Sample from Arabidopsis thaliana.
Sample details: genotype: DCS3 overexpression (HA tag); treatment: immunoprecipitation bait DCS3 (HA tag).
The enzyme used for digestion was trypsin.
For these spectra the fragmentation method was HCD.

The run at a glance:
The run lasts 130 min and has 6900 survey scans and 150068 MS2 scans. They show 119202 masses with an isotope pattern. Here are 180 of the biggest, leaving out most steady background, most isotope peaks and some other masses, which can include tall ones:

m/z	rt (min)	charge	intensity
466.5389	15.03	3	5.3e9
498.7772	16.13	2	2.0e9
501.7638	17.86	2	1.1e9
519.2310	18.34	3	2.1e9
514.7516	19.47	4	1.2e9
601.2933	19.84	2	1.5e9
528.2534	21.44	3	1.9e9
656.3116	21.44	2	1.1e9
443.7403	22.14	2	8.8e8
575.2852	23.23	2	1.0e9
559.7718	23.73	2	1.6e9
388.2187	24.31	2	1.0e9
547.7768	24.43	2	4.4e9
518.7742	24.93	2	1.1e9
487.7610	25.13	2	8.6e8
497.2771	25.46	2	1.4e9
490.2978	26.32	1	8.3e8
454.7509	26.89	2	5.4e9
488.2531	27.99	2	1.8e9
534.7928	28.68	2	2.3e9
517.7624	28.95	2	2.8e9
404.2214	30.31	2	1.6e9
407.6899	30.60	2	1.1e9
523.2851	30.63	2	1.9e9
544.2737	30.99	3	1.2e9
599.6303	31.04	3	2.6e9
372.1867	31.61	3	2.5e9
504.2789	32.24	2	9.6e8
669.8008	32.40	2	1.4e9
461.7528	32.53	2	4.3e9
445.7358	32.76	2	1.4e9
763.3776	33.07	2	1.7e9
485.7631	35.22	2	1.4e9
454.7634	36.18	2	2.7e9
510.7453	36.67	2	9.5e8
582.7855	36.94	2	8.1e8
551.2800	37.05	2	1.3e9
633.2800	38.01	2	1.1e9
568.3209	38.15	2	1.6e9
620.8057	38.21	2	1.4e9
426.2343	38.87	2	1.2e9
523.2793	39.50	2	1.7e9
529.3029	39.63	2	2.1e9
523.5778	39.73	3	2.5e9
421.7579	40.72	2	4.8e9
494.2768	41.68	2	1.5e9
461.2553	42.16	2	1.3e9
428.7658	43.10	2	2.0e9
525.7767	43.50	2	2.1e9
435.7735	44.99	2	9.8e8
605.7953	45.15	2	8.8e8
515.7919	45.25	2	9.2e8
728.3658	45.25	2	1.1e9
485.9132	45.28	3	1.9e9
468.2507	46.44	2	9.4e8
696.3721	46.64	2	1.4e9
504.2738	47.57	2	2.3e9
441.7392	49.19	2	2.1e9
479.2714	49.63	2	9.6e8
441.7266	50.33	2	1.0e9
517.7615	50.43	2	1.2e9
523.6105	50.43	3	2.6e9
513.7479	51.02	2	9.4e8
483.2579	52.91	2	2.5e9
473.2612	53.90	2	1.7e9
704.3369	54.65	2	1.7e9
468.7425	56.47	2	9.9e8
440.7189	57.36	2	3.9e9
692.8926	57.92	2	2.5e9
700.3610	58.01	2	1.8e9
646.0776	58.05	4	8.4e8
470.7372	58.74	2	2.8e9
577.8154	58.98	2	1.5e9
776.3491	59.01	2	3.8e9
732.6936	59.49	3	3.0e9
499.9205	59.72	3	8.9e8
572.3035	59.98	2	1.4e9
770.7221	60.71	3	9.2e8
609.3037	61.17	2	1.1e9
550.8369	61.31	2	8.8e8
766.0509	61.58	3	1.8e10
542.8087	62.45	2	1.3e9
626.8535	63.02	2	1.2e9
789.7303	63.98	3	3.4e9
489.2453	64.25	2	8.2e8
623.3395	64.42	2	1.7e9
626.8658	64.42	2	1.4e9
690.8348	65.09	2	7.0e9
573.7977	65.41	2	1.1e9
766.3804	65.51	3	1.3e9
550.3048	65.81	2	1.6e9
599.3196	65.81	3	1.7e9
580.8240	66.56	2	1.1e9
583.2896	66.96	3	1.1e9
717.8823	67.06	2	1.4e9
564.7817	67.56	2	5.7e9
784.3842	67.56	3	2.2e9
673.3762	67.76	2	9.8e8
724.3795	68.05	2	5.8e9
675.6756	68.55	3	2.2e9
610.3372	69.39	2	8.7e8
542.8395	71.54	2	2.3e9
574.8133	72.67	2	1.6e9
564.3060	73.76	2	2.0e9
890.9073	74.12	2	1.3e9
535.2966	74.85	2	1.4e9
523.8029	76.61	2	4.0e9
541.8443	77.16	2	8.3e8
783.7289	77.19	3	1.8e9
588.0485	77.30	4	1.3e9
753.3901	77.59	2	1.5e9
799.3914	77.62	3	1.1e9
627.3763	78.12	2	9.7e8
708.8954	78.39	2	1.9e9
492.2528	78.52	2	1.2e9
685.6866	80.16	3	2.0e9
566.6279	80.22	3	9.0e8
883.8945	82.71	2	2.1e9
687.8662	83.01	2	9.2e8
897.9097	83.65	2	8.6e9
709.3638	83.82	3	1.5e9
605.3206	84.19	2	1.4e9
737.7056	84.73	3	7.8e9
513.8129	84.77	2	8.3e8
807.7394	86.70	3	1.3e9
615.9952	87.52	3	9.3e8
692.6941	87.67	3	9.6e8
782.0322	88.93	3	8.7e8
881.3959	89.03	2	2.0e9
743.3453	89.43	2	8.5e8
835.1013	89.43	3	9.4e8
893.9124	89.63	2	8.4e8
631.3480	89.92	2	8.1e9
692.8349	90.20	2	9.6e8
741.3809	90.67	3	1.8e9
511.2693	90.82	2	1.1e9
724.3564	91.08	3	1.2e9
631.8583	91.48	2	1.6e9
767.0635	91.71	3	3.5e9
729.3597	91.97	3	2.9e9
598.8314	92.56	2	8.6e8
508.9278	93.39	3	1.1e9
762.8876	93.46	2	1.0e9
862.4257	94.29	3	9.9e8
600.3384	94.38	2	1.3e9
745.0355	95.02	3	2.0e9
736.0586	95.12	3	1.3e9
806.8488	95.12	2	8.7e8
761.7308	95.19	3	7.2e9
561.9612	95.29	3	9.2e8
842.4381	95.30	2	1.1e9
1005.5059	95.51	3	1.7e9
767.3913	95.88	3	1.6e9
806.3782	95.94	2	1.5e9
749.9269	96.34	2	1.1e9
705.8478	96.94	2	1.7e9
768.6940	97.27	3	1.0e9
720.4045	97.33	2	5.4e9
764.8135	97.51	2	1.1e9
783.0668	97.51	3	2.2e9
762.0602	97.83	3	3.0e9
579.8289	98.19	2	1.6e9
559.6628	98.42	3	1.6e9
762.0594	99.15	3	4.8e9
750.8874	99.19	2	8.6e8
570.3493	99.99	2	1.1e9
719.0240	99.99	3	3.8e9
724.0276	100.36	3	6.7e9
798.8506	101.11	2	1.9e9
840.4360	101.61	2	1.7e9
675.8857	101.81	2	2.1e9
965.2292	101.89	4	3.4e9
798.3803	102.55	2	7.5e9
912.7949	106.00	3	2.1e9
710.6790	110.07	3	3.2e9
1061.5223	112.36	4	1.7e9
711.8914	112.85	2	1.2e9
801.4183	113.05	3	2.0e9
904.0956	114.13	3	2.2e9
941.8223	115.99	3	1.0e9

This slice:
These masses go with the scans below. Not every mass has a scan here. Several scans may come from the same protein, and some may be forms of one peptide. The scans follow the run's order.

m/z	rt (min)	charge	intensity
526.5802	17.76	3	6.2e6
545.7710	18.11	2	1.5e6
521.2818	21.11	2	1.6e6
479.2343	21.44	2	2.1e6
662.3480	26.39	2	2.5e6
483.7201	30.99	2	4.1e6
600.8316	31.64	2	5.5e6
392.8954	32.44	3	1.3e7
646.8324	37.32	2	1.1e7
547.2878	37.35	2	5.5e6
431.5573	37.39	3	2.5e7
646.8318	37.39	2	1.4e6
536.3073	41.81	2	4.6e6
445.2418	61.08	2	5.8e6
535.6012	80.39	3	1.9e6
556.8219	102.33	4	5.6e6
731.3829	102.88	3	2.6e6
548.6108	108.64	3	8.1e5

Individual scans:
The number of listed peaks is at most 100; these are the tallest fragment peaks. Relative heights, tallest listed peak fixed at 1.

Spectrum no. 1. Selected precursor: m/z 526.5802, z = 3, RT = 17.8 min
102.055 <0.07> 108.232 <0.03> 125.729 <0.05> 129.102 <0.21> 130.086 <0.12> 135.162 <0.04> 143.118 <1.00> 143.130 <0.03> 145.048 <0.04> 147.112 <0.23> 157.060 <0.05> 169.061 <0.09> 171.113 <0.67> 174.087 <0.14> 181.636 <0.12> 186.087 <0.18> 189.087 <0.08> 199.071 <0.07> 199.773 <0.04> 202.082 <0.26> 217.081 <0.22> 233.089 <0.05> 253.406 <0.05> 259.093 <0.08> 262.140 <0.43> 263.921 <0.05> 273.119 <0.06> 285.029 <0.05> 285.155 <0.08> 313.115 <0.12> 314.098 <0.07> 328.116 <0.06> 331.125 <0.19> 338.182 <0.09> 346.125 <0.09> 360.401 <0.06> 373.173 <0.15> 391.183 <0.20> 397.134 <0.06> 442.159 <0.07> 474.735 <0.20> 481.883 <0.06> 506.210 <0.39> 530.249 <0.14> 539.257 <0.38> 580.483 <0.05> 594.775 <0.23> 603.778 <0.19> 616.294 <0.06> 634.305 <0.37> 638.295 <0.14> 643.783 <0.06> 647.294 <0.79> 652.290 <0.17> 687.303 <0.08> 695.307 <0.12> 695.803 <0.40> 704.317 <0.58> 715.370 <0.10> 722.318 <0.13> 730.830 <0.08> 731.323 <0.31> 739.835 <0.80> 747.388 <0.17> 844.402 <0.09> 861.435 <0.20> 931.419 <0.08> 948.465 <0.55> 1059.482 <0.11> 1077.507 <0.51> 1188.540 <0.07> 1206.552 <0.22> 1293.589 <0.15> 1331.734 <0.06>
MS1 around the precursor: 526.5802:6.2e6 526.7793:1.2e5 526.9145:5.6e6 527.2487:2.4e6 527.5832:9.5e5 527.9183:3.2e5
Peptide call: VANSEESNLKDEDK, 0.99
From: GPI-anchored adhesin-like protein (MRO11.7, Q9FF91)
Fragment ions: immonium E = 102.06, y1-H2O = 129.10, y1-NH3 = 130.09, a2 = 143.12, y1 = 147.11, b2 = 171.11, int. NS-CO = 174.09, int. AN = 186.09, int. SE-CO = 189.09, int. SE-H2O = 199.07, int. NS = 202.08, int. SE = 217.08, int. EE = 259.09, y2 = 262.14, int. ANS = 273.12, b3 = 285.16, int. NSE-H2O = 313.12, int. SEE-H2O = 328.12, int. NSE = 331.13, int. SEE = 346.13, y3-H2O = 373.17, y3 = 391.18, y8 2+ = 474.74, y4 = 506.21, y9-H2O 2+ = 530.25, y9 2+ = 539.26, y10-H2O 2+ = 594.78, y10 2+ = 603.78, y5-H2O = 616.29, y5 = 634.31, y11-H2O 2+ = 638.30, y11 2+ = 647.29, y12-H2O 2+ = 695.31, y12-NH3 2+ = 695.80, y12 2+ = 704.32, y13-H2O 2+ = 730.83, y13-NH3 2+ = 731.32, y13 2+ = 739.84, y6 = 747.39, y7-NH3 = 844.40, y7 = 861.44, y8 = 948.47, y9 = 1077.51, y10-H2O = 1188.54, y10 = 1206.55, y11 = 1293.59

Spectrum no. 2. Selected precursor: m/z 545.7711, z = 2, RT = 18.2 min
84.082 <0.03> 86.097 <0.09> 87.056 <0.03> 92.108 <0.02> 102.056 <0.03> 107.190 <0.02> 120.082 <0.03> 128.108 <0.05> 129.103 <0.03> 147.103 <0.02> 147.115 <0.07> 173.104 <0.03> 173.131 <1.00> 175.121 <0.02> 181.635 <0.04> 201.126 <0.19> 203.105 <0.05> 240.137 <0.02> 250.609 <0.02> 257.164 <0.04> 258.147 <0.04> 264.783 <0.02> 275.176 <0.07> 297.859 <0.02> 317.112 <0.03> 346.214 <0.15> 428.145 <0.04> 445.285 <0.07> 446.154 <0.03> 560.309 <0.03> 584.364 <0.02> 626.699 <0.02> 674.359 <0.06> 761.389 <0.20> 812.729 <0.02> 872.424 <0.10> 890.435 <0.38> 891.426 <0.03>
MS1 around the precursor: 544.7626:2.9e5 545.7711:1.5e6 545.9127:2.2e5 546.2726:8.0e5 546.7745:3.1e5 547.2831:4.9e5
Peptide call: SIESNDVAQK, 0.99
From: GPI-anchored adhesin-like protein (MRO11.7, Q9FF91)
Fragment ions: immonium K-NH3 = 84.08, immonium L/I = 86.10, immonium N = 87.06, immonium E = 102.06, y1-H2O = 129.10, y1 = 147.12, a2 = 173.13, b2 = 201.13, y2-H2O = 257.16, y2-NH3 = 258.15, y2 = 275.18, int. SND = 317.11, y3 = 346.21, y4 = 445.29, y5 = 560.31, y6 = 674.36, y7 = 761.39, y8-H2O = 872.42, y8 = 890.44

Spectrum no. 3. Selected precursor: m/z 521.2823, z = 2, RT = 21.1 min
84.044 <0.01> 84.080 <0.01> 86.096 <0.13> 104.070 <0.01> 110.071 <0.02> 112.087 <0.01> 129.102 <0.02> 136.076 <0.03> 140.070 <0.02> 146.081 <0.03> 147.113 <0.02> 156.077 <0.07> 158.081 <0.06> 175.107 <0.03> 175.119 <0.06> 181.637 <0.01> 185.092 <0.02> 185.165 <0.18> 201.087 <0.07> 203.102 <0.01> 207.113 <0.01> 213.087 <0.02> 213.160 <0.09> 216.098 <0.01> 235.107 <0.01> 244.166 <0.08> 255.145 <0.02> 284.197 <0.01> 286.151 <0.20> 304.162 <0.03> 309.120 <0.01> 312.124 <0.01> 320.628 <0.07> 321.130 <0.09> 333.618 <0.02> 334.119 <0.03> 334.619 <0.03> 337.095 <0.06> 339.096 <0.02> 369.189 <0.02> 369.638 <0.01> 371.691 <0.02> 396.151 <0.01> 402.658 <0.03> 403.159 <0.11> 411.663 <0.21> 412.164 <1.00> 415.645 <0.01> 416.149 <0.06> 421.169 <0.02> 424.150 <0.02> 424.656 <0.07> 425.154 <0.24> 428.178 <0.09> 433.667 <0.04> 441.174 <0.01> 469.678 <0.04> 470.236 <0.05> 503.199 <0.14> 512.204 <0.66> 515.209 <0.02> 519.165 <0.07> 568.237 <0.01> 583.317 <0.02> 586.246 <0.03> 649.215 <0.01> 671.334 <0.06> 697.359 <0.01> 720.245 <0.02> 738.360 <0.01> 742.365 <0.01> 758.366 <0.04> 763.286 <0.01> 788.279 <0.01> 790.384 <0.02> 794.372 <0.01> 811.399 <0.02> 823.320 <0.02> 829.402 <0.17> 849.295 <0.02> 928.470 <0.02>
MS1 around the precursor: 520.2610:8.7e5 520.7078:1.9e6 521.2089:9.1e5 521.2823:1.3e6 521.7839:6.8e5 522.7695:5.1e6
Peptide call: IVASPNTDPK, 0.99
From: Serine/threonine protein phosphatase 2A 55 kDa regulatory subunit B' delta isoform (B'DELTA, Q9ZQY6)
Fragment ions: immonium K-NH3 = 84.08, immonium L/I = 86.10, y1-H2O = 129.10, y1 = 147.11, a2 = 185.17, b2 = 213.16, y2 = 244.17, b3 = 284.20, y6 = 671.33, y7 = 758.37, y8-H2O = 811.40, y8 = 829.40, y9 = 928.47

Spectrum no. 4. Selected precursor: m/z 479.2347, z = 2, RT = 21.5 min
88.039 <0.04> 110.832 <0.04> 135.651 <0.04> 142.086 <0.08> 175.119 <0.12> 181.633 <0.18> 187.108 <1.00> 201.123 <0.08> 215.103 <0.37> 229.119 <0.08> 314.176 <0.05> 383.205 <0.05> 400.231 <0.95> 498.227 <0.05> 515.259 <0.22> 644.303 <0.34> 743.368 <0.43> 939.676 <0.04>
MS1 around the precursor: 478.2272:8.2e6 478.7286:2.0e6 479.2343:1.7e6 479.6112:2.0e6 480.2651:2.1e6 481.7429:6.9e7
Peptide call: DVVEDPQR, 0.99
From: Dihydrolipoyllysine-residue succinyltransferase component of 2-oxoglutarate dehydrogenase complex 1, mitochondrial (At5g55070, Q9FLQ4) (or a close relative)
Fragment ions: a1 = 88.04, y1 = 175.12, a2 = 187.11, int. VE-CO = 201.12, b2 = 215.10, int. VE = 229.12, b3 = 314.18, y3-NH3 = 383.21, y3 = 400.23, y4-NH3 = 498.23, y4 = 515.26, y5 = 644.30, y6 = 743.37

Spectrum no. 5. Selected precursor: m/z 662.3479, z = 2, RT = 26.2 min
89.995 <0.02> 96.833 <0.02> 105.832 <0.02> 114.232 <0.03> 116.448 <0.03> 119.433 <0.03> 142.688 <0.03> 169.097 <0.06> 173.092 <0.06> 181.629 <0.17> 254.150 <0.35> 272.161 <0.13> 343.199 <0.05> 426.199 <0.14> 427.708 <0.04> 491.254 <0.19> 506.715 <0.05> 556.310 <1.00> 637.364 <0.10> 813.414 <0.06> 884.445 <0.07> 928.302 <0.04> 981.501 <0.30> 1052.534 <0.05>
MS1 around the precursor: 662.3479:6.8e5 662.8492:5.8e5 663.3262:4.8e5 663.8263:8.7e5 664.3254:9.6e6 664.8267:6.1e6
Peptide call: ATVAPAAADPPSQK, 0.90
From: Similarity to unknown protein (Q9LU52)
Fragment ions: int. AP = 169.10, b2 = 173.09, b3-H2O = 254.15, b3 = 272.16, b4 = 343.20, int. PAAAD = 426.20, y10 2+ = 491.25, y5 = 556.31, y8 = 813.41, y9 = 884.45, y10 = 981.50, y11 = 1052.53

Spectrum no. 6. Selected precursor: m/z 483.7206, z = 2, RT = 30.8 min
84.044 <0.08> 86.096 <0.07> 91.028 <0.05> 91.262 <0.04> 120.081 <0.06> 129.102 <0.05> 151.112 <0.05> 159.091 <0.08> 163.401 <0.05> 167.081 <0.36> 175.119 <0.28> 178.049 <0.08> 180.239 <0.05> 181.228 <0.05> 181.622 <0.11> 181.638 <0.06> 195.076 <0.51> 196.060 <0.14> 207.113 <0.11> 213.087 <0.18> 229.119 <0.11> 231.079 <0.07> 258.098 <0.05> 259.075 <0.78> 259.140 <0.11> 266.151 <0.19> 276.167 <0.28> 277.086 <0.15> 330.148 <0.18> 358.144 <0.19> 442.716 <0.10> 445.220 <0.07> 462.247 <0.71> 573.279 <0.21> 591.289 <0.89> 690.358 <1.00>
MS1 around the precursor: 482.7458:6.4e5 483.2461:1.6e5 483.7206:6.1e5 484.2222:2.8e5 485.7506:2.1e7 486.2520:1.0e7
Peptide call: EM(ox)VEWTR, 0.99
From: 26S proteasome non-ATPase regulatory subunit 11 homolog (RPN6, Q9LP45)
Fragment ions: immonium E-H2O = 84.04, immonium W = 159.09, y1 = 175.12, b2-CH4SO = 213.09, int. VE = 229.12, b2-H2O = 259.08, y2-NH3 = 259.14, y2 = 276.17, b2 = 277.09, b3-H2O = 358.14, y3-NH3 = 445.22, y3 = 462.25, y4-H2O = 573.28, y4 = 591.29, y5 = 690.36

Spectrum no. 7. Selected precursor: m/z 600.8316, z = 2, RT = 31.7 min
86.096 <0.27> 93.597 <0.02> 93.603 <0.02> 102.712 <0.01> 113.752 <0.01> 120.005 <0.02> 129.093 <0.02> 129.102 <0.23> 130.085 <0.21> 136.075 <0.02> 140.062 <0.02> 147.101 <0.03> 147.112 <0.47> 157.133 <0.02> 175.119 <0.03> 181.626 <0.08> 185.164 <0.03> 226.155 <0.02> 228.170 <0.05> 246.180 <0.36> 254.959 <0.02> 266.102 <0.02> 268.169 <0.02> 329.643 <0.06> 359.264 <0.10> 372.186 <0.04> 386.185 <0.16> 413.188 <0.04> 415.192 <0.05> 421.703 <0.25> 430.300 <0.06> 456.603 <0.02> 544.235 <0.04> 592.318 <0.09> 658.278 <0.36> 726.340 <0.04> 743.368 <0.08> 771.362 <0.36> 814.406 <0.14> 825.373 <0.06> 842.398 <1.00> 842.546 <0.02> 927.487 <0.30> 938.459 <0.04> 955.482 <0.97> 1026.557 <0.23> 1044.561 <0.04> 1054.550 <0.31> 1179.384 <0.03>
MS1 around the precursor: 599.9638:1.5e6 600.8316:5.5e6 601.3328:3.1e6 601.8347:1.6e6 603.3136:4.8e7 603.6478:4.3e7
Peptide call: REEENLALVK, 0.99
From: GPI-anchored adhesin-like protein (MRO11.7, Q9FF91)
Fragment ions: immonium L/I = 86.10, y1-H2O = 129.10, y1-NH3 = 130.09, y1 = 147.11, y2-H2O = 228.17, y2 = 246.18, b5 2+ = 329.64, y3 = 359.26, b6 2+ = 386.19, b7-NH3 2+ = 413.19, b3 = 415.19, b7 2+ = 421.70, y4 = 430.30, b4 = 544.24, precursor-NH3 2+ = 592.32, b5 = 658.28, a6 = 743.37, b6 = 771.36, a7 = 814.41, b7-NH3 = 825.37, b7 = 842.40, a8 = 927.49, b8-NH3 = 938.46, b8 = 955.48, a9 = 1026.56, y9 = 1044.56, b9 = 1054.55

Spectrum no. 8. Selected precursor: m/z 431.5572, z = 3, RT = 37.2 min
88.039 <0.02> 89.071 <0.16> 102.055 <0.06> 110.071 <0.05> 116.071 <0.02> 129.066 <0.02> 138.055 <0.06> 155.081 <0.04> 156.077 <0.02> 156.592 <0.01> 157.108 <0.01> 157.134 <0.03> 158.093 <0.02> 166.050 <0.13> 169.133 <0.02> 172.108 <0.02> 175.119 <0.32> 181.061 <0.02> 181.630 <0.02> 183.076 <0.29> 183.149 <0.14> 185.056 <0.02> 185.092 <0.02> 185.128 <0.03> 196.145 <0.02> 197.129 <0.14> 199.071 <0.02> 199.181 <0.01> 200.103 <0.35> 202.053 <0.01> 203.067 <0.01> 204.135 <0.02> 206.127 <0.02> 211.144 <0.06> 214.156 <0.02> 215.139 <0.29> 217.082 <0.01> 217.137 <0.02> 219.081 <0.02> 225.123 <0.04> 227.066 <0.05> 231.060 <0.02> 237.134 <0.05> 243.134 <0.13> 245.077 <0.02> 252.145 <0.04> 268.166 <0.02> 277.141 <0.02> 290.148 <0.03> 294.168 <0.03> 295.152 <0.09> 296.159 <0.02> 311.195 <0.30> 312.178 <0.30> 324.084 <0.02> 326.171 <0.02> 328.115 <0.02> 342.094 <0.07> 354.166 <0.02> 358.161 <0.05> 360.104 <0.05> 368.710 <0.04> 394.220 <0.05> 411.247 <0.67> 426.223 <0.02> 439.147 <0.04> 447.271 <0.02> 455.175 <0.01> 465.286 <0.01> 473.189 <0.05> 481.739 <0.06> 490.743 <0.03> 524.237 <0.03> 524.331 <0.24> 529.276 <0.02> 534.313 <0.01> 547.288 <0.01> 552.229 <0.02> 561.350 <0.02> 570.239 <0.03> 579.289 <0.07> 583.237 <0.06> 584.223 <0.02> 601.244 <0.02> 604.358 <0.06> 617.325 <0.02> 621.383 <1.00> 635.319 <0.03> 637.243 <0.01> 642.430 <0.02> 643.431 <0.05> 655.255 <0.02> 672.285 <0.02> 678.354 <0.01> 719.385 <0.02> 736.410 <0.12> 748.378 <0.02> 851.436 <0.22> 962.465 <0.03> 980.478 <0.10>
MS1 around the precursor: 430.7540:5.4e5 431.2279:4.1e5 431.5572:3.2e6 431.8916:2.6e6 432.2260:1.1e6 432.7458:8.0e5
Peptide call: AQLEDDPIVHR, 0.99
From: 26S proteasome non-ATPase regulatory subunit 11 homolog (RPN6, Q9LP45)
Fragment ions: immonium D = 88.04, immonium E = 102.06, immonium H = 110.07, y2 2+ = 156.59, y1-H2O = 157.11, y1-NH3 = 158.09, a2 = 172.11, y1 = 175.12, b2-NH3 = 183.08, int. PI-CO = 183.15, b2 = 200.10, int. DD-CO = 203.07, y3 2+ = 206.13, int. PI = 211.14, int. LE-CO = 215.14, int. ED-CO = 217.08, int. LE-H2O = 225.12, int. ED-H2O = 227.07, int. DD = 231.06, int. VH = 237.13, int. LE = 243.13, int. ED = 245.08, y2-H2O = 294.17, y2-NH3 = 295.15, b3-NH3 = 296.16, y5 2+ = 311.20, y2 = 312.18, int. DPI = 326.17, int. DDP = 328.12, int. EDD-H2O = 342.09, int. LED = 358.16, int. EDD = 360.10, y6 2+ = 368.71, y3-NH3 = 394.22, y3 = 411.25, y7 2+ = 426.22, int. PIVH = 447.27, int. LEDD = 473.19, y8-H2O 2+ = 481.74, y8 2+ = 490.74, y4 = 524.33, y9 2+ = 547.29, y5-NH3 = 604.36, y5 = 621.38, b6-NH3 = 655.26, b6 = 672.29, y6-NH3 = 719.39, y6 = 736.41, y7 = 851.44, y8-H2O = 962.47, y8 = 980.48

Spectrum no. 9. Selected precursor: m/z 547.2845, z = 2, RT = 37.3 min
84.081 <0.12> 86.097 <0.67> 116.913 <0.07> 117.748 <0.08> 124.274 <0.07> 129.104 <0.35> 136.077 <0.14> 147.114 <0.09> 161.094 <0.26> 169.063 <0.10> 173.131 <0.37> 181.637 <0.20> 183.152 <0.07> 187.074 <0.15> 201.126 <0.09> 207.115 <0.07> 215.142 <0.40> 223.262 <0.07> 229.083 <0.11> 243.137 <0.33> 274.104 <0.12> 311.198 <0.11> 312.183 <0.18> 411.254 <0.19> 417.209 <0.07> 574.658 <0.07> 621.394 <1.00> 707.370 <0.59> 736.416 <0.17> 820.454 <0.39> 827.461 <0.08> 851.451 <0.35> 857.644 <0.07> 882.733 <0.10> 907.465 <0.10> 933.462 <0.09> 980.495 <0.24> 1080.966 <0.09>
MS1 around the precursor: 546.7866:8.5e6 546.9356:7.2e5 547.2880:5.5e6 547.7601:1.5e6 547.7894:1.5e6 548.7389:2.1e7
Compared with scan 8, the neutral mass is about 199.10 Da lighter. The peaks in common include scan 8's y2, y3, y5, y5 2+, y6, y7 and y8.
Peptide call: LEDDPIVHR, 0.99
From: 26S proteasome non-ATPase regulatory subunit 11 homolog (RPN6, Q9LP45)
Fragment ions: immonium L/I = 86.10, a2 = 215.14, b2 = 243.14, y5 2+ = 311.20, y2 = 312.18, y3 = 411.25, y5 = 621.39, y6 = 736.42, y7 = 851.45, y8 = 980.50

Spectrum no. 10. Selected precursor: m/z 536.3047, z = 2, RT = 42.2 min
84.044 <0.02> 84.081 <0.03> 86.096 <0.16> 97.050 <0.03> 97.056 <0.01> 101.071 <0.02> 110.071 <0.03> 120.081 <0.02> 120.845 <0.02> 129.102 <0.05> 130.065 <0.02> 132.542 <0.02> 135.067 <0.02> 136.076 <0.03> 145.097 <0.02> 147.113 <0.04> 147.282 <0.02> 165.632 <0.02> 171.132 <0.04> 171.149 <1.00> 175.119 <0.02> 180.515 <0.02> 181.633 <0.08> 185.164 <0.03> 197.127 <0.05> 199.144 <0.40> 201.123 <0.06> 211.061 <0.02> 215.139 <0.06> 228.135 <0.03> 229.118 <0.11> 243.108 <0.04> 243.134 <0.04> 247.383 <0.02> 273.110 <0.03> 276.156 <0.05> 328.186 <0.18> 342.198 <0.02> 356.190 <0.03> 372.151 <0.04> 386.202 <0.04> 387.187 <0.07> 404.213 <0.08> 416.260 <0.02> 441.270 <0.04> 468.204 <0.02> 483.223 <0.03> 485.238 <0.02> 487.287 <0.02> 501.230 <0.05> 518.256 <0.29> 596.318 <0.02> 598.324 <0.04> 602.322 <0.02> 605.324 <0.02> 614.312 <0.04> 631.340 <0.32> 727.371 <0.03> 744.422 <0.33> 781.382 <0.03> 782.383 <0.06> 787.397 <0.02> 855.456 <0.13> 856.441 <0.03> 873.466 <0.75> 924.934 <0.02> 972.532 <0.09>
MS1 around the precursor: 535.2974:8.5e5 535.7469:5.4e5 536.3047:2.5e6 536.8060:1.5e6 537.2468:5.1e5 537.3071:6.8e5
Peptide call: VVEILNQEK, 0.99
From: Monothiol glutaredoxin-S17 (GRXS17, Q9ZPH2)
Fragment ions: immonium E-H2O = 84.04, immonium K-NH3 = 84.08, immonium L/I = 86.10, immonium Q = 101.07, y1-H2O = 129.10, y1 = 147.11, a2 = 171.15, b2 = 199.14, int. VE-CO = 201.12, int. EI-CO = 215.14, int. LN = 228.14, int. VE = 229.12, int. NQ = 243.11, int. EI = 243.13, y2 = 276.16, b3 = 328.19, int. LNQ = 356.19, int. NQE = 372.15, y3-H2O = 386.20, y3-NH3 = 387.19, y3 = 404.21, b4 = 441.27, int. LNQE = 485.24, y4-NH3 = 501.23, y4 = 518.26, y5-NH3 = 614.31, y5 = 631.34, y6 = 744.42, y7-H2O = 855.46, y7-NH3 = 856.44, y7 = 873.47, y8 = 972.53

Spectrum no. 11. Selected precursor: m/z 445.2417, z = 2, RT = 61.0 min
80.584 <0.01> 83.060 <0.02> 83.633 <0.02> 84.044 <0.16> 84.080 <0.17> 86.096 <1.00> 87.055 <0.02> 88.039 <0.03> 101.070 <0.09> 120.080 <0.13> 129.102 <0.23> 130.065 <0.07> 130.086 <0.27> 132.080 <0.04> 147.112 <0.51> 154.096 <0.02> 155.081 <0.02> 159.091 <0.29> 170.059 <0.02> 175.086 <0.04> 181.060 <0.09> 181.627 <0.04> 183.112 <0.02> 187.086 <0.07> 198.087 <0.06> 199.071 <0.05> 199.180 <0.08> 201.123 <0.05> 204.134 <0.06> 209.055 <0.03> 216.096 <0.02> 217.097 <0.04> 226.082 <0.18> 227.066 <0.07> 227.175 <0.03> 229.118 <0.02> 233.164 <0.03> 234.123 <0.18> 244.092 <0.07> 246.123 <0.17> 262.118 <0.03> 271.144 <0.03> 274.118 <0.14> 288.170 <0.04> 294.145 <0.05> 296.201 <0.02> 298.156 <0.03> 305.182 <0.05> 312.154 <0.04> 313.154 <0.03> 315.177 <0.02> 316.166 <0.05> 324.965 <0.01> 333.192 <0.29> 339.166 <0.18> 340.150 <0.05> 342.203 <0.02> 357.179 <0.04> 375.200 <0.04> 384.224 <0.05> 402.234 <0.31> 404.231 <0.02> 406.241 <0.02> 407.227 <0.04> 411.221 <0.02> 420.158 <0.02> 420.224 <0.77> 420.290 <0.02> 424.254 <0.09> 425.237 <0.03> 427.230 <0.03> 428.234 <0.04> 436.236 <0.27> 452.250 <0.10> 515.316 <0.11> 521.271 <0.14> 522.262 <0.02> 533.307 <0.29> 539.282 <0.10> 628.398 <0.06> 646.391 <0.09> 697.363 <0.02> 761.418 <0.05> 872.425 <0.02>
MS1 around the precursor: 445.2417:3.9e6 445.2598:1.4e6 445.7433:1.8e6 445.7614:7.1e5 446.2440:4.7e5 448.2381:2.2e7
Peptide call: QDLISWK, 0.98
From: GPI-anchored adhesin-like protein (MRO11.7, Q9FF91)
Fragment ions: immonium Q-NH3 = 84.04, immonium K-NH3 = 84.08, immonium L/I = 86.10, immonium D = 88.04, a1 = 101.07, y1-H2O = 129.10, y1-NH3 = 130.09, y1 = 147.11, immonium W = 159.09, int. IS-H2O = 183.11, int. LI-CO = 199.18, int. IS = 201.12, a2 = 216.10, b2-H2O = 226.08, b2-NH3 = 227.07, int. LI = 227.18, int. DL = 229.12, b2 = 244.09, int. SW-CO = 246.12, int. SW = 274.12, y2-NH3 = 316.17, y2 = 333.19, b3-H2O = 339.17, b3-NH3 = 340.15, int. DLI = 342.20, b3 = 357.18, y3 = 420.22, precursor-H2O 2+ = 436.24, b4-H2O = 452.25, y4 = 533.31, b5-H2O = 539.28, y5 = 646.39, y6 = 761.42
Probably co-isolated: NFLLPTGK/2 at m/z 445.26, with y2 = 204.13, b2 = 262.12, y3 = 305.18, b3 = 375.20, y4 = 402.23, y5 = 515.32, y6 = 628.40

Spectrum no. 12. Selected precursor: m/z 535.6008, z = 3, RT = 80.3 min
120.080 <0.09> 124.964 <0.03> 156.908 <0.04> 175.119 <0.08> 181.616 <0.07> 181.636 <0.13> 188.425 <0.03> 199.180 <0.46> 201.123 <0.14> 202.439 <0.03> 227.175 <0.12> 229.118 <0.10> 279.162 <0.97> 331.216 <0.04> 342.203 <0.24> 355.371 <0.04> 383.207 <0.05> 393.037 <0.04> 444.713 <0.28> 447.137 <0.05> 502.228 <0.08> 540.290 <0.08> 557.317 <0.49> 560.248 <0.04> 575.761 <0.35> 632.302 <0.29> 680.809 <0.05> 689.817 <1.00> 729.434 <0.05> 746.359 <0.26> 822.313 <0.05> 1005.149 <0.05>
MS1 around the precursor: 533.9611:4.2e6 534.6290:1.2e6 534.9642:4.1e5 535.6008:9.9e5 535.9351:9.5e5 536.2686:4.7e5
Peptide call: LLDLFDSEDPRER, 0.99
From: Serine/threonine protein phosphatase 2A 55 kDa regulatory subunit B' delta isoform (B'DELTA, Q9ZQY6) (or a close relative)
Fragment ions: immonium F = 120.08, y1 = 175.12, a2 = 199.18, int. LD-CO = 201.12, b2 = 227.18, int. LD = 229.12, y4 2+ = 279.16, b3 = 342.20, int. PRE = 383.21, y7 2+ = 444.71, int. DSED = 447.14, y8 2+ = 502.23, y4-NH3 = 540.29, y4 = 557.32, y9 2+ = 575.76, y10 2+ = 632.30, y11-H2O 2+ = 680.81, y11 2+ = 689.82, y12 2+ = 746.36

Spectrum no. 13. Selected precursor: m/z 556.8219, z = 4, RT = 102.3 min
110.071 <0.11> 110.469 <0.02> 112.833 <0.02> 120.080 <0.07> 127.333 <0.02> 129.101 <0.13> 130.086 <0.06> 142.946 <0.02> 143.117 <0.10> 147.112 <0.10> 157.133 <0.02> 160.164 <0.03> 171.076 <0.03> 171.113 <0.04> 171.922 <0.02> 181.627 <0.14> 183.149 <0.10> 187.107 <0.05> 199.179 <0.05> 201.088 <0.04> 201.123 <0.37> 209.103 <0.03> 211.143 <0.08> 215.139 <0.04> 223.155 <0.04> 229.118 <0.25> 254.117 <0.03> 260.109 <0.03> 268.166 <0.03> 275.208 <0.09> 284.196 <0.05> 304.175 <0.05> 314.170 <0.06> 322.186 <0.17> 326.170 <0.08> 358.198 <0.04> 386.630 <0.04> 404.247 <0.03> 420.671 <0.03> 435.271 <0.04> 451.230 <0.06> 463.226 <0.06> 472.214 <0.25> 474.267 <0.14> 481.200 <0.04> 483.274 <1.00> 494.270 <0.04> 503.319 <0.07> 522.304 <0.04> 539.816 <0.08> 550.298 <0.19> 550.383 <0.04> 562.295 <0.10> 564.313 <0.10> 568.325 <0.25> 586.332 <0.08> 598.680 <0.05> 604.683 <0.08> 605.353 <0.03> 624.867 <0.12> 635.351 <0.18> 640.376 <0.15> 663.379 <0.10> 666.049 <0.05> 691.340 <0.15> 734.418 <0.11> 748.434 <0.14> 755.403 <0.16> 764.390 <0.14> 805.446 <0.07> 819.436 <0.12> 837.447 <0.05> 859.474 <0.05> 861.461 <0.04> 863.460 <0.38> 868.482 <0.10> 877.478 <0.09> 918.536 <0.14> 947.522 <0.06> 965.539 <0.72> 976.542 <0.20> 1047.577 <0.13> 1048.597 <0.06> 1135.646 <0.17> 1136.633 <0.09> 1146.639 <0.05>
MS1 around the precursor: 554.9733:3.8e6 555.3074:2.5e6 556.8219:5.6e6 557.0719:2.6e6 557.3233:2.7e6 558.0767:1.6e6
Peptide call: VEIAHIAELIGLPLDHVEKK, 0.99
From: 26S proteasome non-ATPase regulatory subunit 11 homolog (RPN6, Q9LP45)
Fragment ions: immonium H = 110.07, y1-H2O = 129.10, y1-NH3 = 130.09, int. IG-CO = 143.12, y1 = 147.11, int. IG = 171.11, int. LP-CO = 183.15, int. AE = 201.09, a2 = 201.12, int. AH = 209.10, int. LP = 211.14, b2 = 229.12, int. GLP = 268.17, y2 = 275.21, int. LIG = 284.20, int. EIA = 314.17, int. IAH = 322.19, int. PLD = 326.17, y3 = 404.25, int. IAHI = 435.27, int. EIAH = 451.23, int. PLDH = 463.23, y8-H2O 2+ = 474.27, int. DHVE = 481.20, y8 2+ = 483.27, int. HVEK = 494.27, y4 = 503.32, a5 = 522.30, y9 2+ = 539.82, b5 = 550.30, int. PLDHV = 562.30, y10 2+ = 568.33, y16 3+ = 604.68, y11 2+ = 624.87, y5 = 640.38, b6 = 663.38, y18 3+ = 666.05, int. PLDHVE = 691.34, b7 = 734.42, y6 = 755.40, b8 = 863.46, y7 = 868.48, y8-H2O = 947.52, y8 = 965.54, b9 = 976.54, y10 = 1135.65, b11 = 1146.64

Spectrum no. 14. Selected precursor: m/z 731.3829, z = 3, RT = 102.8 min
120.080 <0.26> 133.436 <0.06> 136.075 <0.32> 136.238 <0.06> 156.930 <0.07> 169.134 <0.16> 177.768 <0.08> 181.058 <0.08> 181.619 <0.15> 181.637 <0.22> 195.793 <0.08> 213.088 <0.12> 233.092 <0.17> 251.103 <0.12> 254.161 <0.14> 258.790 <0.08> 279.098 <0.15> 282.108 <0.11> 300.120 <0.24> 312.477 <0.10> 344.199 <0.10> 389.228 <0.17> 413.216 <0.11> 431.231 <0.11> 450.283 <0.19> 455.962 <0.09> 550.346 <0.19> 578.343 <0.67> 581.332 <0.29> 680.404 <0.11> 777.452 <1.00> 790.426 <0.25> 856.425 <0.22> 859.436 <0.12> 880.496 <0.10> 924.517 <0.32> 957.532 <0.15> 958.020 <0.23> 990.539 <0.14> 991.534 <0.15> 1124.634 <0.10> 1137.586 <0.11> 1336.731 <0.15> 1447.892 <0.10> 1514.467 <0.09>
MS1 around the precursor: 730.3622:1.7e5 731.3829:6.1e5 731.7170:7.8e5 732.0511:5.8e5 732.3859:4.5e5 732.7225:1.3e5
Peptide call: YDPRPVQPDSLFPVFSVTK, 0.90
From: ABC1 family protein (At5g24810, F4KIJ2)
Fragment ions: immonium F = 120.08, immonium Y = 136.08, int. DP = 213.09, a2 = 251.10, int. PR = 254.16, b2 = 279.10, int. PDS-H2O = 282.11, int. PDS = 300.12, int. FPV = 344.20, y7 2+ = 389.23, int. PVFS = 431.23, int. PRPV = 450.28, int. PRPVQ = 578.34, y5 = 581.33, y6 = 680.40, y7 = 777.45, b7 = 856.43, y8 = 924.52, y17 2+ = 957.53, y10 = 1124.63, y12 = 1336.73

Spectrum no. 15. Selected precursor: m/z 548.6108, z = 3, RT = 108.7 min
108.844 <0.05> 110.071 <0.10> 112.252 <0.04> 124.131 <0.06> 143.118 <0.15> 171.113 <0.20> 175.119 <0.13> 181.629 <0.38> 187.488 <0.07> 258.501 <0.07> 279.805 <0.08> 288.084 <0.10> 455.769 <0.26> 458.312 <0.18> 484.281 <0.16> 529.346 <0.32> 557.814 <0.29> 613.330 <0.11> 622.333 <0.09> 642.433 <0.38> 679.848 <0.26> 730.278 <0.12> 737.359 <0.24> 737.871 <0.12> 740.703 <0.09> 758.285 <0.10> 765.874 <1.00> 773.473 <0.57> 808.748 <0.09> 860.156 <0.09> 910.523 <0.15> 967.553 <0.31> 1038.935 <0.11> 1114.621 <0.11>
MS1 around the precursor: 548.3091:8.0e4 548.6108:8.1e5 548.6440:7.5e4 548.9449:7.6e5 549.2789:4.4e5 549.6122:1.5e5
Peptide call: LGDDEFGHMLAGILR, 0.99
From: Probable fructokinase-1 (At2g31390, Q9SID0) (or a close relative)
Fragment ions: immonium H = 110.07, a2 = 143.12, b2 = 171.11, y1 = 175.12, int. GDD = 288.08, y8 2+ = 455.77, y4 = 458.31, y9 2+ = 484.28, y5 = 529.35, y10 2+ = 557.81, y11-H2O 2+ = 613.33, y11 2+ = 622.33, y6 = 642.43, y12 2+ = 679.85, y13 2+ = 737.36, y14 2+ = 765.87, y7 = 773.47, y8 = 910.52, y9 = 967.55, y10 = 1114.62

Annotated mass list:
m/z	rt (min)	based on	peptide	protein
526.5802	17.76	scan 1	VANSEESNLKDEDK	MRO11.7
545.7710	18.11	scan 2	SIESNDVAQK	MRO11.7
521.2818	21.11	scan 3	IVASPNTDPK	B'DELTA
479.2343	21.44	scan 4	DVVEDPQR	At5g55070 (or a close relative)
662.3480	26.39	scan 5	ATVAPAAADPPSQK	Similarity to unknown protein (Q9LU52)
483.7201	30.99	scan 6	EM(ox)VEWTR	RPN6
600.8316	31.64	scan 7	REEENLALVK	MRO11.7
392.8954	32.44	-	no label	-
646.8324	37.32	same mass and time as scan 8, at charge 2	AQLEDDPIVHR	RPN6
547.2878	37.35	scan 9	LEDDPIVHR	RPN6
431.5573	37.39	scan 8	AQLEDDPIVHR	RPN6
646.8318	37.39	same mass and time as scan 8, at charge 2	AQLEDDPIVHR	RPN6
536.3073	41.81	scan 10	VVEILNQEK	GRXS17
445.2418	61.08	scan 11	QDLISWK	MRO11.7
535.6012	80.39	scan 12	LLDLFDSEDPRER	B'DELTA (or a close relative)
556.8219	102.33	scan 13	VEIAHIAELIGLPLDHVEKK	RPN6
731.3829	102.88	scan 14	YDPRPVQPDSLFPVFSVTK	ABC1 family protein (F4KIJ2)
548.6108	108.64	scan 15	LGDDEFGHMLAGILR	At2g31390 (or a close relative)

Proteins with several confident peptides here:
- Scans 1, 2, 7 and 11: 4 peptides of GPI-anchored adhesin-like protein (MRO11.7, Q9FF91). These scans cover residues 149-172, 548-554 and 703-712 of its 946 residues.
- Scans 3 and 12: 2 peptides of Serine/threonine protein phosphatase 2A 55 kDa regulatory subunit B' delta isoform (B'DELTA, Q9ZQY6). These scans cover residues 179-188 and 202-214 of its 477 residues. 1 of the peptides could also come from a close relative.
- Scans 6, 8, 9 and 13: 4 peptides of 26S proteasome non-ATPase regulatory subunit 11 homolog (RPN6, Q9LP45). These scans cover residues 109-115, 307-317 and 341-360 of its 419 residues.